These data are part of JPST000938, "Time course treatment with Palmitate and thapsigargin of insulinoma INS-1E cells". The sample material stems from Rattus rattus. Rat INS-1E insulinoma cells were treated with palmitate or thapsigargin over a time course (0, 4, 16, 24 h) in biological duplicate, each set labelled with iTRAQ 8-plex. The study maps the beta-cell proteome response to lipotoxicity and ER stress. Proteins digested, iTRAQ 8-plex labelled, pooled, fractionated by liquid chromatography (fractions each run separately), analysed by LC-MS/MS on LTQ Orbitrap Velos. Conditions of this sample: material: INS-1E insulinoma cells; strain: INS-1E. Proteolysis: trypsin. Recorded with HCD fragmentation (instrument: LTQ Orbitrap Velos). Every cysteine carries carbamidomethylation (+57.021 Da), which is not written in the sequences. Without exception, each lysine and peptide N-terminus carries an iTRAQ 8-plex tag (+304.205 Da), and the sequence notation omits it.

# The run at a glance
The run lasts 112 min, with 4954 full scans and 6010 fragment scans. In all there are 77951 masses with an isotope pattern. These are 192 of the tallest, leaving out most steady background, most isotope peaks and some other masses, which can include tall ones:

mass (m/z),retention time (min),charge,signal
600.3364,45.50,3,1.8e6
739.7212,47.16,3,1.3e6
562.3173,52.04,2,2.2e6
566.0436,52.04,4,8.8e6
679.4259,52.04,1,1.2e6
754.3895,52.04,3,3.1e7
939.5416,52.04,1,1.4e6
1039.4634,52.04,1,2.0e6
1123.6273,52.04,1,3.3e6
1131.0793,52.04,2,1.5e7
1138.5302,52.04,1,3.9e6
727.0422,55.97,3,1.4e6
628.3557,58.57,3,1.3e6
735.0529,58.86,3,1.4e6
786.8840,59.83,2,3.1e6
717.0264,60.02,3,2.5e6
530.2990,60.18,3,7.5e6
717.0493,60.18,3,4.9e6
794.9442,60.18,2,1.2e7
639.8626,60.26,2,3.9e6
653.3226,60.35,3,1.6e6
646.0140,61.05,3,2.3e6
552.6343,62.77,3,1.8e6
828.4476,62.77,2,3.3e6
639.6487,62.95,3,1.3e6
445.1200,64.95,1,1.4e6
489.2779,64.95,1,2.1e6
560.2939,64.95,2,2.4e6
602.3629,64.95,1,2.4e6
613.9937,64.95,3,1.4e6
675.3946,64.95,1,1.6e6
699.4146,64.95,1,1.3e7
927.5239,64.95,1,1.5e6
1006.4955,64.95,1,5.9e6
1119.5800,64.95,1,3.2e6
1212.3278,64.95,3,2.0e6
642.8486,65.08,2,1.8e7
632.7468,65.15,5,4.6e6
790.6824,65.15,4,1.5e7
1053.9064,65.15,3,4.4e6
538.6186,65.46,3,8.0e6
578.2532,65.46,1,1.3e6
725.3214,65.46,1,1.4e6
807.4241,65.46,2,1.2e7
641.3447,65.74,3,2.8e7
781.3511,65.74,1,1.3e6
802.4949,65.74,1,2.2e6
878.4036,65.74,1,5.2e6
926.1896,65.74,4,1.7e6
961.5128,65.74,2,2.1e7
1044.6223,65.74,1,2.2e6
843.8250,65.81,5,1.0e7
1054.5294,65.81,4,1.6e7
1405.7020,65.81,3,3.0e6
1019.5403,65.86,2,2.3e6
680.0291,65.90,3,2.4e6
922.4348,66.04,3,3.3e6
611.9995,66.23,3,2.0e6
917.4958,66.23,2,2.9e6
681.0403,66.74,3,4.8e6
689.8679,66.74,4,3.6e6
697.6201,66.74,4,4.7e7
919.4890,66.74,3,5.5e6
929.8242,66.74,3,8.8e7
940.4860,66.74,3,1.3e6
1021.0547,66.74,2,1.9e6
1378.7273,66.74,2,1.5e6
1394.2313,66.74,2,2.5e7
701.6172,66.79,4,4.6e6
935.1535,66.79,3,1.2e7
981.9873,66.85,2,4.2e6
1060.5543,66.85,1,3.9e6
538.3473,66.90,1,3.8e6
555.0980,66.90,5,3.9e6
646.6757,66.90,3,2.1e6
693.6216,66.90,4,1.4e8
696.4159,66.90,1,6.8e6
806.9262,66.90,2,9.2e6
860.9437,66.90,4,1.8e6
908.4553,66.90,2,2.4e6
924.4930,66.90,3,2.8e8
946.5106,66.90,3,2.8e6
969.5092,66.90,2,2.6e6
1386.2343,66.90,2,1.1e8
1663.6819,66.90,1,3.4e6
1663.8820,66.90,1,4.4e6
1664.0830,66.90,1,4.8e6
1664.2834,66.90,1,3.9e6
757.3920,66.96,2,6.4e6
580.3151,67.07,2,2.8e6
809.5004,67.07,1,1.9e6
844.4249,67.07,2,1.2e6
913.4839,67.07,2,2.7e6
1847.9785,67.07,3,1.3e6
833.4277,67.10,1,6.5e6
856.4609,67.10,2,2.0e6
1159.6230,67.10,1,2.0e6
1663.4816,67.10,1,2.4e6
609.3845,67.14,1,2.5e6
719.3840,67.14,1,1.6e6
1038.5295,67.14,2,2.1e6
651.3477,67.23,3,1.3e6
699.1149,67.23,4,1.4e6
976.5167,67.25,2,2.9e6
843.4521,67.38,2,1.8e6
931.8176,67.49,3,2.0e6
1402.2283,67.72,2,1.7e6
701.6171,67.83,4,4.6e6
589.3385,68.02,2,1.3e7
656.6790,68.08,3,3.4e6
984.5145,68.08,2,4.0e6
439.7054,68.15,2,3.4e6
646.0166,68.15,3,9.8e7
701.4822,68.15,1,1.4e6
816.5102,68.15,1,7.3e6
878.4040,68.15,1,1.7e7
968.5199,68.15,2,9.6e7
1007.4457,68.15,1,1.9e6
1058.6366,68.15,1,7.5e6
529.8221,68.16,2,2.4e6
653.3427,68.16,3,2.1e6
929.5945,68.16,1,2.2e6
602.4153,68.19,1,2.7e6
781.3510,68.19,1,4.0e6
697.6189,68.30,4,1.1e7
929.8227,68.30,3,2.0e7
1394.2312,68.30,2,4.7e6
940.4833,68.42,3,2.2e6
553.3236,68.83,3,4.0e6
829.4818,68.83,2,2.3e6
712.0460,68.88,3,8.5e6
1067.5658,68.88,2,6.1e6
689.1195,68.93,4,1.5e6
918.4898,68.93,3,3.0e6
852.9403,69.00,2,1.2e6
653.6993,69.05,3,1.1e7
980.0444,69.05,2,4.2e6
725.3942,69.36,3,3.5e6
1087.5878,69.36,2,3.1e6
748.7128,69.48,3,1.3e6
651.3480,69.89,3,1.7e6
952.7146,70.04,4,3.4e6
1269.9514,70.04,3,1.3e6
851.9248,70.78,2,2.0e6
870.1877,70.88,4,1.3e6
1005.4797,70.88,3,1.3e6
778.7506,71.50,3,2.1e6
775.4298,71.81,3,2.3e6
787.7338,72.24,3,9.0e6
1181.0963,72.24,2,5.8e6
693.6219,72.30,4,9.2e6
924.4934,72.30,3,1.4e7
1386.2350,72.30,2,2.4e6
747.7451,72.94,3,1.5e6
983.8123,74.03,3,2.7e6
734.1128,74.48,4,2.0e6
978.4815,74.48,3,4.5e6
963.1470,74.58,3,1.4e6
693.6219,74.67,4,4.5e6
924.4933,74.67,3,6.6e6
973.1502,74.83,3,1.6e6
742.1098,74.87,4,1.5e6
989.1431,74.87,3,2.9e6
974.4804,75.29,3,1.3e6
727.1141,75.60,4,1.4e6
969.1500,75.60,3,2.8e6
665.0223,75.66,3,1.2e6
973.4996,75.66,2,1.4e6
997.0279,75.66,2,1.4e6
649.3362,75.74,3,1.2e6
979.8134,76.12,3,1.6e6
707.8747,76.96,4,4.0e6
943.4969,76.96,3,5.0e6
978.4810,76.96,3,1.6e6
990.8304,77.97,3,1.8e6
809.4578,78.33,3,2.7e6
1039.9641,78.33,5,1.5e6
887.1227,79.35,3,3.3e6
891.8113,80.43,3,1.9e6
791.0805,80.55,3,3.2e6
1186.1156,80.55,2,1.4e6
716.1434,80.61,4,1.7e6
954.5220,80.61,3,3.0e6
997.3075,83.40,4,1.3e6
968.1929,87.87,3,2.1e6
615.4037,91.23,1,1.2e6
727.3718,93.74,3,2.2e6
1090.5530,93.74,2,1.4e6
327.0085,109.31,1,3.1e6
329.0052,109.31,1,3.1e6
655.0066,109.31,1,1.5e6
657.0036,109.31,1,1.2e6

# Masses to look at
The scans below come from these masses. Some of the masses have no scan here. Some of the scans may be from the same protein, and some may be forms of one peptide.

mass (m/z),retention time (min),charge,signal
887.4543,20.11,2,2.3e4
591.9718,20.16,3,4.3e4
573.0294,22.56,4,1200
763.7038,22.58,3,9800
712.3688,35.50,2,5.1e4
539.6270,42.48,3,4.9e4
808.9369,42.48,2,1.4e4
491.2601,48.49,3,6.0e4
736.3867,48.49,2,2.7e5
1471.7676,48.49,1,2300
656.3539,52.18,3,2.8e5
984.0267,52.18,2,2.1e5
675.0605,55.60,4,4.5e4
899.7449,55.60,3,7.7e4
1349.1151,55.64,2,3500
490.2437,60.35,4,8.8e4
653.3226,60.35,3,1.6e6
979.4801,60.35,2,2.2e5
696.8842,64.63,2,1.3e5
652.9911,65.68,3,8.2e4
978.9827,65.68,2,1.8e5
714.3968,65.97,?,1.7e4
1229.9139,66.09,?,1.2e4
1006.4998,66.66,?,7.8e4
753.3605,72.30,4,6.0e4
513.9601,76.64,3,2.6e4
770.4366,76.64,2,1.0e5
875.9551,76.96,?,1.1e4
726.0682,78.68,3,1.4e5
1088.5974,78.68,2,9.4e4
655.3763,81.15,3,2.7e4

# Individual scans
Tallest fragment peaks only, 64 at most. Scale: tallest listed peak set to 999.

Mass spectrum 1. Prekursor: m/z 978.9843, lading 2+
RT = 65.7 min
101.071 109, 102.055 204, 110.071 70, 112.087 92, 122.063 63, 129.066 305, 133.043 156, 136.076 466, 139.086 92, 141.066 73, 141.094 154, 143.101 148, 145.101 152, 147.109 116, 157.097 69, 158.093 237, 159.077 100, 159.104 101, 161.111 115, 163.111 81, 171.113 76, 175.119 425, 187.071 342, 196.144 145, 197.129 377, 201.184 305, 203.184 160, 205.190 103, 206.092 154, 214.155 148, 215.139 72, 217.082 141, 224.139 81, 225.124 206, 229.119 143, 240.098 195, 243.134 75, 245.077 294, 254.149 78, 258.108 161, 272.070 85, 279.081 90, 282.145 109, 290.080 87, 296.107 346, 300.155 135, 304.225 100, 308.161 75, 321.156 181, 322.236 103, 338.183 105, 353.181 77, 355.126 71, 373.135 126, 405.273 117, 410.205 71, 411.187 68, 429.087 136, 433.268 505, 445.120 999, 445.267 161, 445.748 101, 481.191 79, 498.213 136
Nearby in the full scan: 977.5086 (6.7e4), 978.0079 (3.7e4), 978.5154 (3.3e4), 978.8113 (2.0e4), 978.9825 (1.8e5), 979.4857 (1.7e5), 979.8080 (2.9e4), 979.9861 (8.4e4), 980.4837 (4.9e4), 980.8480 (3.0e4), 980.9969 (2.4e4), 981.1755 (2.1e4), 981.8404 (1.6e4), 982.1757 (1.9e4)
Ranking:
1. QIGEIDEQIECYR, probability 90%
Source protein: Zinc finger protein 830 (Znf830, Q3MHS2, Rattus norvegicus)
Peak labels:
ion	m/z
immonium Q	101.071
immonium E	102.055
immonium R-NH3	112.087
immonium C(cam)	133.043
immonium Y	136.076
y(1)-NH3	158.093
y(1)	175.119
int. IGE-H2O	282.145
int. IGE	300.155
y(2)-NH3	321.156
y(2)	338.183
int. DEQ-H2O	355.126
int. DEQ	373.135
a(1)	405.273
b(1)	433.268
y(3)-NH3	481.191
y(3)	498.213

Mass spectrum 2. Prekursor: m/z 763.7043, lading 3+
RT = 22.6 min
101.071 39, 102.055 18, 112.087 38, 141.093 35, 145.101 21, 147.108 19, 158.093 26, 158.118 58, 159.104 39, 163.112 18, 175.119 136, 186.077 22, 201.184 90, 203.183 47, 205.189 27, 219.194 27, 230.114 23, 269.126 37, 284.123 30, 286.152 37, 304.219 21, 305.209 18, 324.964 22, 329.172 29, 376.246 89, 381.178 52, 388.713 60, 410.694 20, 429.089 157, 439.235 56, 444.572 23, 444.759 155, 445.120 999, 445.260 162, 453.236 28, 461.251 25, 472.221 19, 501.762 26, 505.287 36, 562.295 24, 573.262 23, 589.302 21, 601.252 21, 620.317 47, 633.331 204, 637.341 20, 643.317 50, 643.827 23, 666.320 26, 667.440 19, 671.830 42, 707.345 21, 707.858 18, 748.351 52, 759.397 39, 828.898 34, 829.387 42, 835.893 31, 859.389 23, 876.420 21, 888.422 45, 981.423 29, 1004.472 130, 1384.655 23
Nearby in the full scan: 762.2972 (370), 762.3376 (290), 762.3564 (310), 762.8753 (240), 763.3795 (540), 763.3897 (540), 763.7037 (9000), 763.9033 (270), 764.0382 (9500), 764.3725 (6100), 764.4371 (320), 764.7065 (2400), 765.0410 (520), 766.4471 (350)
Ranking:
1. AEDREPPADGAQDATGTQR, probability 99%
Source protein: Ubiquitin carboxyl-terminal hydrolase 8 (Usp8, D3ZN39, Rattus norvegicus)
Peak labels:
ion	m/z
immonium Q	101.071
immonium E	102.055
immonium R-NH3	112.087
y(1)-NH3	158.093
y(1)	175.119
int. ATG	230.114
int. PAD	284.123
y(2)-NH3	286.152
whole tag	305.209
b(1)	376.246
int. PPAD	381.178
b(4)++	388.713
b(5)++	453.236
y(4)	461.251
b(6)++	501.762
b(2)	505.287
y(5)	562.295
b(3)	620.317
y(6)	633.331
b(9)++	643.317
b(9)++ isotope	643.827
b(10)++	671.830
b(11)++	707.345
b(11)++ isotope	707.858
y(7)	748.351
b(4)-NH3	759.397
b(13)++	828.898
b(13)++ isotope	829.387
y(8)-NH3	859.389
y(8)	876.420
b(5)-NH3	888.422
y(10)	1004.472
y(14)	1384.655

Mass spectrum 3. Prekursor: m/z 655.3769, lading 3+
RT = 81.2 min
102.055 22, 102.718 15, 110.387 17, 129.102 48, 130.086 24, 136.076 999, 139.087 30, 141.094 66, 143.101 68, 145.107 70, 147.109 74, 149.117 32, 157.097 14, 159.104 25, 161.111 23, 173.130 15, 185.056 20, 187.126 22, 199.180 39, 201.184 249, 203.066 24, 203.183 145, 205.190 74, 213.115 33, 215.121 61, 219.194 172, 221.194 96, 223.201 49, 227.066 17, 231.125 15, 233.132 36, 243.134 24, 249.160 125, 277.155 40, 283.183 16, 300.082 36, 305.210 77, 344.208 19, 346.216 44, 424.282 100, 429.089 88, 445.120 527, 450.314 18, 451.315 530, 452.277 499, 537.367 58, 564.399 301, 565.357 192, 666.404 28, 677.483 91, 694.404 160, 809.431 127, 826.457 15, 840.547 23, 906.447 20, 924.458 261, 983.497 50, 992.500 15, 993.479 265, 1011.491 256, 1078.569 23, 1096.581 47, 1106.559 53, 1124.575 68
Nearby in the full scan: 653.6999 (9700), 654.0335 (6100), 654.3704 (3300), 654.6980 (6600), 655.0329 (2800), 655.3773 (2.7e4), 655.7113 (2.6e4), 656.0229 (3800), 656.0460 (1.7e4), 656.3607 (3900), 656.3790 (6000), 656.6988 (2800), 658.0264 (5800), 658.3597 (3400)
Ranking:
1. FLEDDSLYLLK, probability 99%
Source protein: Post-GPI attachment to proteins factor 3 (Pgap3, A0ABZ3NNL2, Rattus norvegicus)
Peak labels:
ion	m/z
immonium E	102.055
immonium Y	136.076
int. DS-H2O	185.056
int. DS	203.066
int. LE	243.134
int. LY-CO	249.160
int. LY	277.155
whole tag	305.210
a(1)	424.282
y(1)	451.315
b(1)	452.277
a(2)	537.367
y(2)	564.399
b(2)	565.357
a(3)	666.404
y(3)	677.483
b(3)	694.404
b(4)	809.431
y(4)	840.547
b(5)-H2O	906.447
b(5)	924.458
a(6)	983.497
b(6)-H2O	993.479
b(6)	1011.491
a(7)	1096.581
b(7)-H2O	1106.559
b(7)	1124.575

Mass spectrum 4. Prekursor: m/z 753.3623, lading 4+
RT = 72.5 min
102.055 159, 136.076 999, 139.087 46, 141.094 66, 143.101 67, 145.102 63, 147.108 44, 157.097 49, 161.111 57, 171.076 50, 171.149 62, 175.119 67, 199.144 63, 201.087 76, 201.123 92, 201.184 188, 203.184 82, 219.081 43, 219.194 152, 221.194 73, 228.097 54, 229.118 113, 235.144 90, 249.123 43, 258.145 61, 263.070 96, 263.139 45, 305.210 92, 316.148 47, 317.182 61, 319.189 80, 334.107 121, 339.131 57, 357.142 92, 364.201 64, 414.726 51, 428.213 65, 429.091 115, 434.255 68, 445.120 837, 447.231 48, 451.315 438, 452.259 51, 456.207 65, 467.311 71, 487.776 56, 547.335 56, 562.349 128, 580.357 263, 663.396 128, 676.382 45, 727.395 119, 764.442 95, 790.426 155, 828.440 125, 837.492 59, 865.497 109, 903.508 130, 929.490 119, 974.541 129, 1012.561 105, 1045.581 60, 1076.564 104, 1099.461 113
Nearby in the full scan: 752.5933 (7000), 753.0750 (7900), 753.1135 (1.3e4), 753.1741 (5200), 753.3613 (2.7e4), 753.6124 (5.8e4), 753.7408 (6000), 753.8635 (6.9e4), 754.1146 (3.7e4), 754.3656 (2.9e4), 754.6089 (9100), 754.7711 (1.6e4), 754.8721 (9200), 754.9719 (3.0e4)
Ranking: no reliable match

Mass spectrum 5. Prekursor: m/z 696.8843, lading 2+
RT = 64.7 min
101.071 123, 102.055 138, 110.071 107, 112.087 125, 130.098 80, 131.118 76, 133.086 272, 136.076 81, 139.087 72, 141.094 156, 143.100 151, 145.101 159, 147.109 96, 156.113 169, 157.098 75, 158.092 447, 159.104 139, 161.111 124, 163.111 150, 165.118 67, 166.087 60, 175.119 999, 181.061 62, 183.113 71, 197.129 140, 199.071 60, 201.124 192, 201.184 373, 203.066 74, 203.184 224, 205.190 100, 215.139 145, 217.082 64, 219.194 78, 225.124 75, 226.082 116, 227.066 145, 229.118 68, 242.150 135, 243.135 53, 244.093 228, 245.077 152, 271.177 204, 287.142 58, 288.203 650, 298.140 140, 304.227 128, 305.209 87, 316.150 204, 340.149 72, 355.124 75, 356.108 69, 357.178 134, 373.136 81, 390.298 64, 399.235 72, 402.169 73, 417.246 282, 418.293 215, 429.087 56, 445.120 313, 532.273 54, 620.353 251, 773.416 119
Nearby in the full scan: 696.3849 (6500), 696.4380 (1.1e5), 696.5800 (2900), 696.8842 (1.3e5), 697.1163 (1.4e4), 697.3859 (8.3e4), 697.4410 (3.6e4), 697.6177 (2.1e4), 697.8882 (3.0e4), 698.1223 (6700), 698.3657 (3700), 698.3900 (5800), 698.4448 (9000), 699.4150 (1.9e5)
Ranking:
1. ISDLQDELR, probability 99%
Source protein: Family with sequence similarity 184, member A (Fam184a, A0A8I5ZS46, Rattus norvegicus)
Peak labels:
ion	m/z
immonium Q	101.071
immonium E	102.055
immonium R-NH3	112.087
y(1)-NH3	158.092
y(1)	175.119
y(2)-NH3	271.177
y(2)	288.203
int. SDL-H2O	298.140
whole tag	305.209
int. SDL	316.150
int. QDE-H2O	355.124
int. DLQ	357.178
int. QDE	373.136
a(1)	390.298
y(3)-H2O	399.235
y(3)	417.246
b(1)	418.293
y(4)	532.273
b(3)	620.353
y(6)	773.416

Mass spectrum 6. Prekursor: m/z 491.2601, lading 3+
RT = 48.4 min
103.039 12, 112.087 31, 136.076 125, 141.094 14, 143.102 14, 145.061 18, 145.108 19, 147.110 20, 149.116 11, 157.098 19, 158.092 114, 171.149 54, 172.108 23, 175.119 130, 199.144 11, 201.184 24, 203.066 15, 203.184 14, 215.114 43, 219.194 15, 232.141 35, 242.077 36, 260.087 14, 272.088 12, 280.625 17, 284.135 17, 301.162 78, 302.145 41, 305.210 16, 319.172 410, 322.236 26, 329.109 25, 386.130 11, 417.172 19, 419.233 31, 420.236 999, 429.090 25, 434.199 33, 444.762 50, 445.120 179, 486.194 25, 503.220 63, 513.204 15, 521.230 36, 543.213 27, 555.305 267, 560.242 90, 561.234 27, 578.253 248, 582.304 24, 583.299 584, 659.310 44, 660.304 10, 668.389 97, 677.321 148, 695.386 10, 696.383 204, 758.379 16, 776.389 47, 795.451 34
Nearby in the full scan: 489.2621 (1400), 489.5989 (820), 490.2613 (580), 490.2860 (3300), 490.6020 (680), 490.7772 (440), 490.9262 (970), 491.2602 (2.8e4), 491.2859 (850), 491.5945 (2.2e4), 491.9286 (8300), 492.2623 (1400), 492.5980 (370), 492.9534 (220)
Ranking:
1. DYIVVGSDSGR, probability 99%
Source protein: Splicing factor 3B subunit 3 (Sf3b3, E9PT66, Rattus norvegicus)
Peak labels:
ion	m/z
immonium R-NH3	112.087
immonium Y	136.076
int. GS	145.061
int. VG	157.098
y(1)-NH3	158.092
int. VV-CO	171.149
y(1)	175.119
int. VV	199.144
int. SD	203.066
y(2)-NH3	215.114
y(2)	232.141
int. GSD-H2O	242.077
int. GSD	260.087
y(6)-H2O++	280.625
y(3)-H2O	301.162
y(3)-NH3	302.145
whole tag	305.210
y(3)	319.172
y(4)-NH3	417.172
b(1)	420.236
y(4)	434.199
y(5)-H2O	503.220
y(5)	521.230
a(2)	555.305
y(6)-H2O	560.242
y(6)	578.253
b(2)	583.299
y(7)-H2O	659.310
y(7)-H2O isotope	660.304
a(3)	668.389
y(7)	677.321
b(3)	696.383
y(8)-H2O	758.379
y(8)	776.389
b(4)	795.451

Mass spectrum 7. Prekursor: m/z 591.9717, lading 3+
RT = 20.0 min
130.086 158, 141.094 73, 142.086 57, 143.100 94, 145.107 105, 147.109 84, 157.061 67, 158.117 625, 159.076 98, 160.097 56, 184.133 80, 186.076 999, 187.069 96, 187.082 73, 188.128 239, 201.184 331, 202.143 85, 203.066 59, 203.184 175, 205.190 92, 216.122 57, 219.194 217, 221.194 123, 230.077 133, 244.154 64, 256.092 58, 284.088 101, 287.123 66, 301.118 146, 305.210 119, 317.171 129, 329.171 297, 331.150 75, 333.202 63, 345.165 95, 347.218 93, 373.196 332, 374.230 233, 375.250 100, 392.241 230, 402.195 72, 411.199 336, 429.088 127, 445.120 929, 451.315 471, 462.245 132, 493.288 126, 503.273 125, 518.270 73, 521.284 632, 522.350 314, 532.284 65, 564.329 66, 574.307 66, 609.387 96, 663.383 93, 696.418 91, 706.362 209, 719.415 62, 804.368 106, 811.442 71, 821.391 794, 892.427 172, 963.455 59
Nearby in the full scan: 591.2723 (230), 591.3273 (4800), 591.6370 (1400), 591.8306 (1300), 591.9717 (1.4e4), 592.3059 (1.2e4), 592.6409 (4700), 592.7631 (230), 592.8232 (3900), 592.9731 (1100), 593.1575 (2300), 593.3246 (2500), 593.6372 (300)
Ranking:
1. SEANDAADSSAK, probability 99%
Source protein: Protein CASC3 (Casc3, Q8K3X0, Rattus norvegicus)
Peak labels:
ion	m/z
whole tag	305.210
b(1)	392.241
y(1)	451.315
a(2)	493.288
b(2)-H2O	503.273
b(2)	521.284
y(2)	522.350
a(3)	564.329
b(3)-H2O	574.307
y(3)	609.387
y(4)	696.418
b(4)	706.362
b(5)-NH3	804.368
y(5)	811.442
b(5)	821.391
b(6)	892.427
b(7)	963.455

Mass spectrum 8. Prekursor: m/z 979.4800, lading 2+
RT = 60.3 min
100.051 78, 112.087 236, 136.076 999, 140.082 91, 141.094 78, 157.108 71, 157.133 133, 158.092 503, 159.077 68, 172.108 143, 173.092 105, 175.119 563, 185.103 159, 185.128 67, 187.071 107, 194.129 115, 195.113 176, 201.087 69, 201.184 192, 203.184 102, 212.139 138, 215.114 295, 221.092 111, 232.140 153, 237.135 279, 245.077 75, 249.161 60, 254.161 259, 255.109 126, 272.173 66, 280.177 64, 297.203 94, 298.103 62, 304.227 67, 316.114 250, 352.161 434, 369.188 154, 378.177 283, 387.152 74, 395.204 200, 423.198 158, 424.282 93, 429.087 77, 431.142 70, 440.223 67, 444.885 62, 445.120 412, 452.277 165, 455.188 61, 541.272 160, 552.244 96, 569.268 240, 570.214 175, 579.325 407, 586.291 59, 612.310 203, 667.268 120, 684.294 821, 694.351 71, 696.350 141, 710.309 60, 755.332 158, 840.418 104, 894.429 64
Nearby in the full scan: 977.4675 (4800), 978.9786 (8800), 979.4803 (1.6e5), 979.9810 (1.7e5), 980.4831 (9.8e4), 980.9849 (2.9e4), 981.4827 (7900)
Ranking:
1. FEDPRDAEDAIYGR, probability 99%
Source protein: Serine/arginine-rich splicing factor 9 (Srsf9, Q5PPI1, Rattus norvegicus)
Peak labels:
ion	m/z
immonium R-NH3	112.087
immonium Y	136.076
y(1)-H2O	157.108
y(1)-NH3	158.092
y(1)	175.119
y(2)-NH3	215.114
y(2)	232.140
int. DAE-H2O	298.103
int. DAE	316.114
int. DPR	369.188
y(3)-NH3	378.177
int. AEDA	387.152
y(3)	395.204
a(1)	424.282
int. DAED	431.142
int. PRDA	440.223
b(1)	452.277
int. PRDAE	569.268
y(5)	579.325
int. PRDAED	684.294
y(6)	694.351
b(3)	696.350
y(8)	894.429

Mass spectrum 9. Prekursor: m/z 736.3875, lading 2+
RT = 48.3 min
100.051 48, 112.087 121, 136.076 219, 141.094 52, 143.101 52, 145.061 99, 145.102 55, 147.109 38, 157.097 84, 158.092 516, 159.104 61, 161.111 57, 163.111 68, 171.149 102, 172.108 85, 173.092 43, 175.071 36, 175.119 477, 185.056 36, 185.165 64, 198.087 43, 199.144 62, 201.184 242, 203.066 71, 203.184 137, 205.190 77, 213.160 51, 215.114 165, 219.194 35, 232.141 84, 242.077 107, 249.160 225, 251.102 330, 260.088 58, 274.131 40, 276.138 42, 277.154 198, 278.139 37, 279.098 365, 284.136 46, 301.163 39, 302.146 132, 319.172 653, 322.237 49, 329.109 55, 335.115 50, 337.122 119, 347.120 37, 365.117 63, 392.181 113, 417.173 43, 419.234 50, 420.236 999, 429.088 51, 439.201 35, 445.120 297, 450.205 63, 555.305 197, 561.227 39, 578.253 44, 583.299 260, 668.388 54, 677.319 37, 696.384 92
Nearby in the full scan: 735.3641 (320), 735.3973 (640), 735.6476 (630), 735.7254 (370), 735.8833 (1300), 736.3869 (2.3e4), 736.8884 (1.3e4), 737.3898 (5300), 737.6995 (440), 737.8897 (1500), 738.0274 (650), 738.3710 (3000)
Same neutral mass as scan 6, in a different charge state and at about the same time. The peaks in common include scan 6's b(1), b(2), b(3), y(1), y(2), y(3), y(6) and y(7).
Ranking:
1. DYIVVGSDSGR, probability 99%
Source protein: Splicing factor 3B subunit 3 (Sf3b3, E9PT66, Rattus norvegicus)
Peak labels:
ion	m/z
immonium R-NH3	112.087
immonium Y	136.076
int. GS	145.061
int. VG	157.097
y(1)-NH3	158.092
int. VV-CO	171.149
int. SD-CO	175.071
y(1)	175.119
int. SD-H2O	185.056
int. IV-CO	185.165
int. VV	199.144
int. SD	203.066
int. IV	213.160
y(2)-NH3	215.114
y(2)	232.141
int. GSD-H2O	242.077
int. YI-CO	249.160
int. GSD	260.088
int. YI	277.154
y(3)-H2O	301.163
y(3)-NH3	302.146
y(3)	319.172
int. GSDS	347.120
y(4)-NH3	417.173
b(1)	420.236
a(2)	555.305
y(6)-NH3	561.227
y(6)	578.253
b(2)	583.299
a(3)	668.388
y(7)	677.319
b(3)	696.384

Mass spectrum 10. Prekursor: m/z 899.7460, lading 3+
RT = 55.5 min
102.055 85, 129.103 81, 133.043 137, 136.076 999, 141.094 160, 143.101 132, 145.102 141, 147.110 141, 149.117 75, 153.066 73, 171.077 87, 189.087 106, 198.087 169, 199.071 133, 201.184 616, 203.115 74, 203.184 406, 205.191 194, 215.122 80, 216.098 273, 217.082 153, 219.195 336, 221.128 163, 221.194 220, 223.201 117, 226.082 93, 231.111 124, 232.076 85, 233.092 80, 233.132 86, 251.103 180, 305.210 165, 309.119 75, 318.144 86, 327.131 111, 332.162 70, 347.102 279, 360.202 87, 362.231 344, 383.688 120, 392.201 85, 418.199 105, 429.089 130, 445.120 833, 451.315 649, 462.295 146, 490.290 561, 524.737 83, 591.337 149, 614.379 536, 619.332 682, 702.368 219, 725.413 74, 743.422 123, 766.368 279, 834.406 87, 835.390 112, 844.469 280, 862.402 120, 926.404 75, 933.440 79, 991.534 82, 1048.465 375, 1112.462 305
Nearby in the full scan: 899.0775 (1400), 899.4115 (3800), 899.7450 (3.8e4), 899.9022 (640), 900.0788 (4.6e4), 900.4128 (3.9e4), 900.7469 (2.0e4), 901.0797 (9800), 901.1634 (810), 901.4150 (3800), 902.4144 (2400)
Ranking:
1. GQEM[Oxidation]CADYSENTFTEYK, probability 99%
Source protein: Vitamin D-binding protein (Gc, P04276, Rattus norvegicus)
Peak labels:
ion	m/z
immonium E	102.055
immonium C(cam)	133.043
immonium Y	136.076
whole tag	305.210
int. CAD	347.102
b(1)	362.231
y(1)	451.315
a(2)	462.295
b(2)	490.290
a(3)	591.337
y(2)	614.379
b(3)	619.332
b(4)-CH4SO	702.368
y(3)-H2O	725.413
y(3)	743.422
b(4)	766.368
y(4)	844.469
b(5)-CH4SO	862.402
b(5)	926.404
b(6)-CH4SO	933.440
y(5)	991.534
b(7)-CH4SO	1048.465
b(7)	1112.462

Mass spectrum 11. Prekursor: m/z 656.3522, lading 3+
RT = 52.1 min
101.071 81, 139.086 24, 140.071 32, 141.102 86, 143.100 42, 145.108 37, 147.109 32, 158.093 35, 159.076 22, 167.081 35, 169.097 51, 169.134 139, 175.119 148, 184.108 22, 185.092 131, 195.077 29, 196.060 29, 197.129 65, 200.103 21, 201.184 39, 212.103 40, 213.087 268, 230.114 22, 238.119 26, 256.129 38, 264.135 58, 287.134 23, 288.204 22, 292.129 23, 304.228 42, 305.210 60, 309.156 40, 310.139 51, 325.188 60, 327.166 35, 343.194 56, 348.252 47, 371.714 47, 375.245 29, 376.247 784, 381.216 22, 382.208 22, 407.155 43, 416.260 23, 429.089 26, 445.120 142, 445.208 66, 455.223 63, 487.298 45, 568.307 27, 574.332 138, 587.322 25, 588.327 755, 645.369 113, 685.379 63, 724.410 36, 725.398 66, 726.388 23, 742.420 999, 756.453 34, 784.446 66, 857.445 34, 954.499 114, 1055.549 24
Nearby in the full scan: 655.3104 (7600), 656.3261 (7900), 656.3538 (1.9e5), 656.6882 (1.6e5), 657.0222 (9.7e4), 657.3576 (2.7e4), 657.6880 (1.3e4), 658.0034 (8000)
Ranking:
1. APDPVQTPDPASAQLR, probability 99%
Source protein: Acyl-CoA (8-3)-desaturase (Fads1, Q920R3, Rattus norvegicus)
Peak labels:
ion	m/z
immonium Q	101.071
int. PA-CO	141.102
y(1)-NH3	158.093
int. AS	159.076
int. PA	169.097
int. PV-CO	169.134
y(1)	175.119
int. PD-CO	185.092
int. PV	197.129
int. AQ	200.103
int. QT-H2O	212.103
int. PD	213.087
int. QT	230.114
int. PAS-H2O	238.119
int. PAS	256.129
int. SAQ	287.134
y(2)	288.204
whole tag	305.210
int. QTP-H2O	309.156
int. PDP	310.139
int. PVQ	325.188
int. QTP	327.166
a(1)	348.252
y(7)++	371.714
b(1)	376.247
y(3)	416.260
int. PASAQ	455.223
y(4)	487.298
int. PASAQL	568.307
y(5)	574.332
b(3)	588.327
y(6)	645.369
b(4)	685.379
y(7)-H2O	724.410
y(7)-NH3	725.398
y(7)	742.420
a(5)	756.453
b(5)	784.446
y(8)	857.445
y(9)	954.499
y(10)	1055.549

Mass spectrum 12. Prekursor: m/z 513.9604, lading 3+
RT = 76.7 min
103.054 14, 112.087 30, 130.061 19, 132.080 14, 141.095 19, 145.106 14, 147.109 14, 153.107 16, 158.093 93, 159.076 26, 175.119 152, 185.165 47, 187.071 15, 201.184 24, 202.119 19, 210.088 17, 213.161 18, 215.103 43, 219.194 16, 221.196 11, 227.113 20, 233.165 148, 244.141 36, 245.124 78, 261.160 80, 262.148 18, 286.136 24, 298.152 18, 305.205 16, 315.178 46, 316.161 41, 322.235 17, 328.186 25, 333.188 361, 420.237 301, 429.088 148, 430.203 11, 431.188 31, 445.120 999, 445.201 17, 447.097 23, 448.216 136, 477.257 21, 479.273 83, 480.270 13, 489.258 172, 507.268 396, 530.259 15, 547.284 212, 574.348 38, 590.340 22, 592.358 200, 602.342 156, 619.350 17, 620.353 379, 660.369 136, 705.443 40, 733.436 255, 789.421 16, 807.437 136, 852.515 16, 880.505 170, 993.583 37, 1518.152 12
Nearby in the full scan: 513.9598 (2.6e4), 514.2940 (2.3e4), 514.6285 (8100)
Ranking:
1. DSLIFLVDASR, probability 99%
Source protein: X-ray repair cross-complementing protein 6 (G22p1, Q8VIB1, Rattus norvegicus)
Peak labels:
ion	m/z
immonium R-NH3	112.087
y(1)-NH3	158.093
int. AS	159.076
y(1)	175.119
int. LV-CO	185.165
int. DA	187.071
int. LV	213.161
int. VD	215.103
int. IF-CO	233.165
y(2)-H2O	244.141
y(2)-NH3	245.124
int. IF	261.160
y(2)	262.148
int. VDA	286.136
y(3)-H2O	315.178
y(3)-NH3	316.161
int. LVD	328.186
y(3)	333.188
b(1)	420.237
y(4)-H2O	430.203
y(4)-NH3	431.188
y(4)	448.216
a(2)	479.273
a(2) isotope	480.270
b(2)-H2O	489.258
b(2)	507.268
y(5)-NH3	530.259
y(5)	547.284
a(3)	592.358
b(3)-H2O	602.342
b(3)	620.353
y(6)	660.369
a(4)	705.443
b(4)	733.436
y(7)-H2O	789.421
y(7)	807.437
a(5)	852.515
b(5)	880.505
b(6)	993.583

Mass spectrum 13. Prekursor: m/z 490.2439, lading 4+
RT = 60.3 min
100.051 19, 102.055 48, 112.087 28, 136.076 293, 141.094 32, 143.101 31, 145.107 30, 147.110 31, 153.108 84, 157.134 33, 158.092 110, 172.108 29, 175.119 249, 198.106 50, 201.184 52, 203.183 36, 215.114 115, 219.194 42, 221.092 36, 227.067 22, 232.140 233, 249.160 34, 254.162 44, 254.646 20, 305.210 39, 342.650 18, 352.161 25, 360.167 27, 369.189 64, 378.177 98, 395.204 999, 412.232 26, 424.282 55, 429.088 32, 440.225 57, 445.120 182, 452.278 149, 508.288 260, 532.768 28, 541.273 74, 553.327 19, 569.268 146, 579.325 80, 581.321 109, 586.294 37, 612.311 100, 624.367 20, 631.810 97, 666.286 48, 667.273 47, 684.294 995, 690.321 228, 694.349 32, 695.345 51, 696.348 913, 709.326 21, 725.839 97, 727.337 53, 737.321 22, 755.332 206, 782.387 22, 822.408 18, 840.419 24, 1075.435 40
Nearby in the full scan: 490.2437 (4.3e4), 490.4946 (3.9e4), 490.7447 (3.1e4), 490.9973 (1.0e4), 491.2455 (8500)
Same neutral mass as scan 8, in a different charge state and at about the same time. Shared peaks include that scan's b(1), b(3), y(1), y(2), y(3), y(5) and y(6).
Ranking:
1. FEDPRDAEDAIYGR, probability 99%
Source protein: Serine/arginine-rich splicing factor 9 (Srsf9, Q5PPI1, Rattus norvegicus)
Peak labels:
ion	m/z
immonium E	102.055
immonium R-NH3	112.087
immonium Y	136.076
y(1)-NH3	158.092
y(1)	175.119
y(3)++	198.106
y(2)-NH3	215.114
int. YG	221.092
y(2)	232.140
int. PR	254.162
y(4)++	254.646
whole tag	305.210
int. DPR	369.189
y(3)-NH3	378.177
y(3)	395.204
a(1)	424.282
int. PRDA	440.225
b(1)	452.278
y(4)	508.288
b(6)++	532.768
a(2)	553.327
int. PRDAE	569.268
y(5)	579.325
b(2)	581.321
y(11)++	631.810
int. PRDAED	684.294
b(9)++	690.321
y(6)	694.349
b(3)	696.348
b(10)++	725.839
b(11)++	782.387

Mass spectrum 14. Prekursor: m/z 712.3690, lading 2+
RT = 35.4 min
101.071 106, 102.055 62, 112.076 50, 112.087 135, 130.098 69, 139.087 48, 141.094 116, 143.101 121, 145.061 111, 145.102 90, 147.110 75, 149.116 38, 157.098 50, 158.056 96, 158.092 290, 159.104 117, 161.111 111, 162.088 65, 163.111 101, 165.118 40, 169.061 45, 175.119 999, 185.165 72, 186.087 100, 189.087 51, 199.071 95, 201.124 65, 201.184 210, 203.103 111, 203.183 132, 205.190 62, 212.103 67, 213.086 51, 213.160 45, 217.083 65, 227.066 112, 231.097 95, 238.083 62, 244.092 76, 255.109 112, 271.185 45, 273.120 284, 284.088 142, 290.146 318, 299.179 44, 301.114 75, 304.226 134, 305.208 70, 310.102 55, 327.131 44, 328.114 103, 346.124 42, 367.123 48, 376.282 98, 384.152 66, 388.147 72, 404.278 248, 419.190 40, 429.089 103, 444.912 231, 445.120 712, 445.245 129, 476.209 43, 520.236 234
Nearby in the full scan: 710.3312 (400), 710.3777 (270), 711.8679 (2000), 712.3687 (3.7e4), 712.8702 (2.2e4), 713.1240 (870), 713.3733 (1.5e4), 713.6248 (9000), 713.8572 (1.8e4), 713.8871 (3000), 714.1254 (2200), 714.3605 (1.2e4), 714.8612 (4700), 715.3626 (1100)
Ranking:
1. VLSGQDTEDR, probability 99%
Source protein: Vesicle transport protein SFT2B (Sft2d2, Q4FZV2, Rattus norvegicus)
Peak labels:
ion	m/z
immonium Q	101.071
immonium E	102.055
immonium R-NH3	112.087
y(1)-NH3	158.092
y(1)	175.119
y(2)-NH3	273.120
y(2)	290.146
int. GQD	301.114
whole tag	305.208
int. DTE-H2O	328.114
int. DTE	346.124
int. SGQD	388.147
b(1)	404.278
y(3)	419.190
y(4)	520.236

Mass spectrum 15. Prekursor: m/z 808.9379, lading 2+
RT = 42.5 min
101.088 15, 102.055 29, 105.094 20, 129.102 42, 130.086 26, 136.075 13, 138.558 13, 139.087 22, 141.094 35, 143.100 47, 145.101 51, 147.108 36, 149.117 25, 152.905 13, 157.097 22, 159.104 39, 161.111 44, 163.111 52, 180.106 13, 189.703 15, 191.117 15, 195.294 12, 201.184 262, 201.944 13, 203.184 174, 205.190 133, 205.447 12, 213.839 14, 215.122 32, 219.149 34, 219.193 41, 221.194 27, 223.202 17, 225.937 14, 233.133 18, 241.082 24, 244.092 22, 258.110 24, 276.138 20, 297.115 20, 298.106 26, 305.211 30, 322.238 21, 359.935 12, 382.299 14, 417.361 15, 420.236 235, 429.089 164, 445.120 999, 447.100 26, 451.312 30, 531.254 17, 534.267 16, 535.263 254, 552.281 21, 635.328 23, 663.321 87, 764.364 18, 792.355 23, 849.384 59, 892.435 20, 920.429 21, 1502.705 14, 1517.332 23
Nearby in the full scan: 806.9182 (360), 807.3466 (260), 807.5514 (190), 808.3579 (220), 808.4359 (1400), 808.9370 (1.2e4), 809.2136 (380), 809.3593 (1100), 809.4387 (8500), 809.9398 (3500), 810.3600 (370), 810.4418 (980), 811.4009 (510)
Ranking:
1. DDQEGAFVK, probability 99%
Source protein: Bleomycin hydrolase (Blmh, P70645, Rattus norvegicus)
Peak labels:
ion	m/z
immonium E	102.055
whole tag	305.211
b(1)	420.236
y(1)	451.312
b(2)	535.263
a(3)	635.328
b(3)	663.321
a(4)	764.364
b(4)	792.355
b(5)	849.384
a(6)	892.435
b(6)	920.429

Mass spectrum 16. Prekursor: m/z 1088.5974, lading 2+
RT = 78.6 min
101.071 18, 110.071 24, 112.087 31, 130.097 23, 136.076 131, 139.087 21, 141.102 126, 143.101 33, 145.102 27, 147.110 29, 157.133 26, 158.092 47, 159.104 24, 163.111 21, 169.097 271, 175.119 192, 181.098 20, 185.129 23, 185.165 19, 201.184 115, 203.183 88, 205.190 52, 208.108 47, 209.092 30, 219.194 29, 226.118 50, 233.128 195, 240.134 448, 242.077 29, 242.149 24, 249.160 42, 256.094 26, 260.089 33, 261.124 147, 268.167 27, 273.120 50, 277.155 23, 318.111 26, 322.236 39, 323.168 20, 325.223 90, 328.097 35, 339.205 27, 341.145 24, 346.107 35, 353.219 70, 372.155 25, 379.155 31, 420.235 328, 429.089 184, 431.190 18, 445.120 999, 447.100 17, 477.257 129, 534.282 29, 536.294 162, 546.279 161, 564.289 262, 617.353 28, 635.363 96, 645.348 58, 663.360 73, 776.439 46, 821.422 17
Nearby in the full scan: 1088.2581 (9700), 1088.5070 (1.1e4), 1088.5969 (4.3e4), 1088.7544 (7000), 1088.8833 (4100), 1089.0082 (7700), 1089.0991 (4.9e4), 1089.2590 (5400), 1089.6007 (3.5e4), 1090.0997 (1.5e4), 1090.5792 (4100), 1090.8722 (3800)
Ranking:
1. DGSVLVPAALQPYLGTDR, probability 90%
Source protein: Serine--tRNA ligase, mitochondrial (Sars2, D3ZM09, Rattus norvegicus)
Peak labels:
ion	m/z
immonium Q	101.071
immonium R-NH3	112.087
immonium Y	136.076
y(1)-NH3	158.092
y(1)	175.119
int. PAA	240.134
int. VPA	268.167
y(2)-NH3	273.120
int. LQP	339.205
int. PAAL	353.219
b(1)	420.235
y(4)-NH3	431.190
b(2)	477.257
a(3)	536.294
b(3)-H2O	546.279
b(3)	564.289
a(4)	635.363
b(4)-H2O	645.348
b(4)	663.360
b(5)	776.439
y(7)	821.422

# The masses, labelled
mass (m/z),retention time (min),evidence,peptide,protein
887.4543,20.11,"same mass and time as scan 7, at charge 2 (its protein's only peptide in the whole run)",SEANDAADSSAK,Casc3 (rests on one peptide)
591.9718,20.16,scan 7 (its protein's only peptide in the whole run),SEANDAADSSAK,Casc3 (rests on one peptide)
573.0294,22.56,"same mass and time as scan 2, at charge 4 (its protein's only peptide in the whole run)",AEDREPPADGAQDATGTQR,Usp8 (rests on one peptide)
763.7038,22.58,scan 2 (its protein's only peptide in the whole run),AEDREPPADGAQDATGTQR,Usp8 (rests on one peptide)
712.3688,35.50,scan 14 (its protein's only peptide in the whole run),VLSGQDTEDR,Sft2d2 (rests on one peptide)
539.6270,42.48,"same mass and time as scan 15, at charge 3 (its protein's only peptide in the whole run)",DDQEGAFVK,Blmh (rests on one peptide)
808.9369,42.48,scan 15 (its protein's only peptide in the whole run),DDQEGAFVK,Blmh (rests on one peptide)
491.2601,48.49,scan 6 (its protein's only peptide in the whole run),DYIVVGSDSGR,Sf3b3 (rests on one peptide)
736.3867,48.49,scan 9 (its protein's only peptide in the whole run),DYIVVGSDSGR,Sf3b3 (rests on one peptide)
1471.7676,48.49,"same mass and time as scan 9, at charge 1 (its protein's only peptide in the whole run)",DYIVVGSDSGR,Sf3b3 (rests on one peptide)
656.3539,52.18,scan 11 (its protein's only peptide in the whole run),APDPVQTPDPASAQLR,Fads1 (rests on one peptide)
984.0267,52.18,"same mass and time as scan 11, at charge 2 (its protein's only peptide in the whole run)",APDPVQTPDPASAQLR,Fads1 (rests on one peptide)
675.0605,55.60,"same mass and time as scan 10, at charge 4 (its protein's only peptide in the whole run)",GQEM[Oxidation]CADYSENTFTEYK,Gc (rests on one peptide)
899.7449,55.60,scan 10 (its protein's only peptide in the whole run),GQEM[Oxidation]CADYSENTFTEYK,Gc (rests on one peptide)
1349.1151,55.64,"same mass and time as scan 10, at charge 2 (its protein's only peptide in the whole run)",GQEM[Oxidation]CADYSENTFTEYK,Gc (rests on one peptide)
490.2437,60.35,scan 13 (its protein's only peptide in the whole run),FEDPRDAEDAIYGR,Srsf9 (rests on one peptide)
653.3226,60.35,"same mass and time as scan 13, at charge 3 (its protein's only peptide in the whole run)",FEDPRDAEDAIYGR,Srsf9 (rests on one peptide)
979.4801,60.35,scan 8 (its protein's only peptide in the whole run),FEDPRDAEDAIYGR,Srsf9 (rests on one peptide)
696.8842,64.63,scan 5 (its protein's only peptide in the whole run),ISDLQDELR,Fam184a (rests on one peptide)
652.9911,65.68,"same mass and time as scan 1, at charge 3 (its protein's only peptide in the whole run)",QIGEIDEQIECYR,Znf830 (rests on one peptide)
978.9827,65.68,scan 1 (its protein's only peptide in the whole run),QIGEIDEQIECYR,Znf830 (rests on one peptide)
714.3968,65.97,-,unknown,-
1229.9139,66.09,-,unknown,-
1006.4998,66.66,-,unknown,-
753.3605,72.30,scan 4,unknown,-
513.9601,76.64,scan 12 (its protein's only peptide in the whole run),DSLIFLVDASR,G22p1 (rests on one peptide)
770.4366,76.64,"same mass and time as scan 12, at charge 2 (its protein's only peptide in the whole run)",DSLIFLVDASR,G22p1 (rests on one peptide)
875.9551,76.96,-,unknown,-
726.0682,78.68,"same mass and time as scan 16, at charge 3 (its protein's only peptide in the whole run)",DGSVLVPAALQPYLGTDR,Sars2 (rests on one peptide)
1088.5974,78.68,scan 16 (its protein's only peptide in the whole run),DGSVLVPAALQPYLGTDR,Sars2 (rests on one peptide)
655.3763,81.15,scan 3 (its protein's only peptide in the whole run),FLEDDSLYLLK,Pgap3 (rests on one peptide)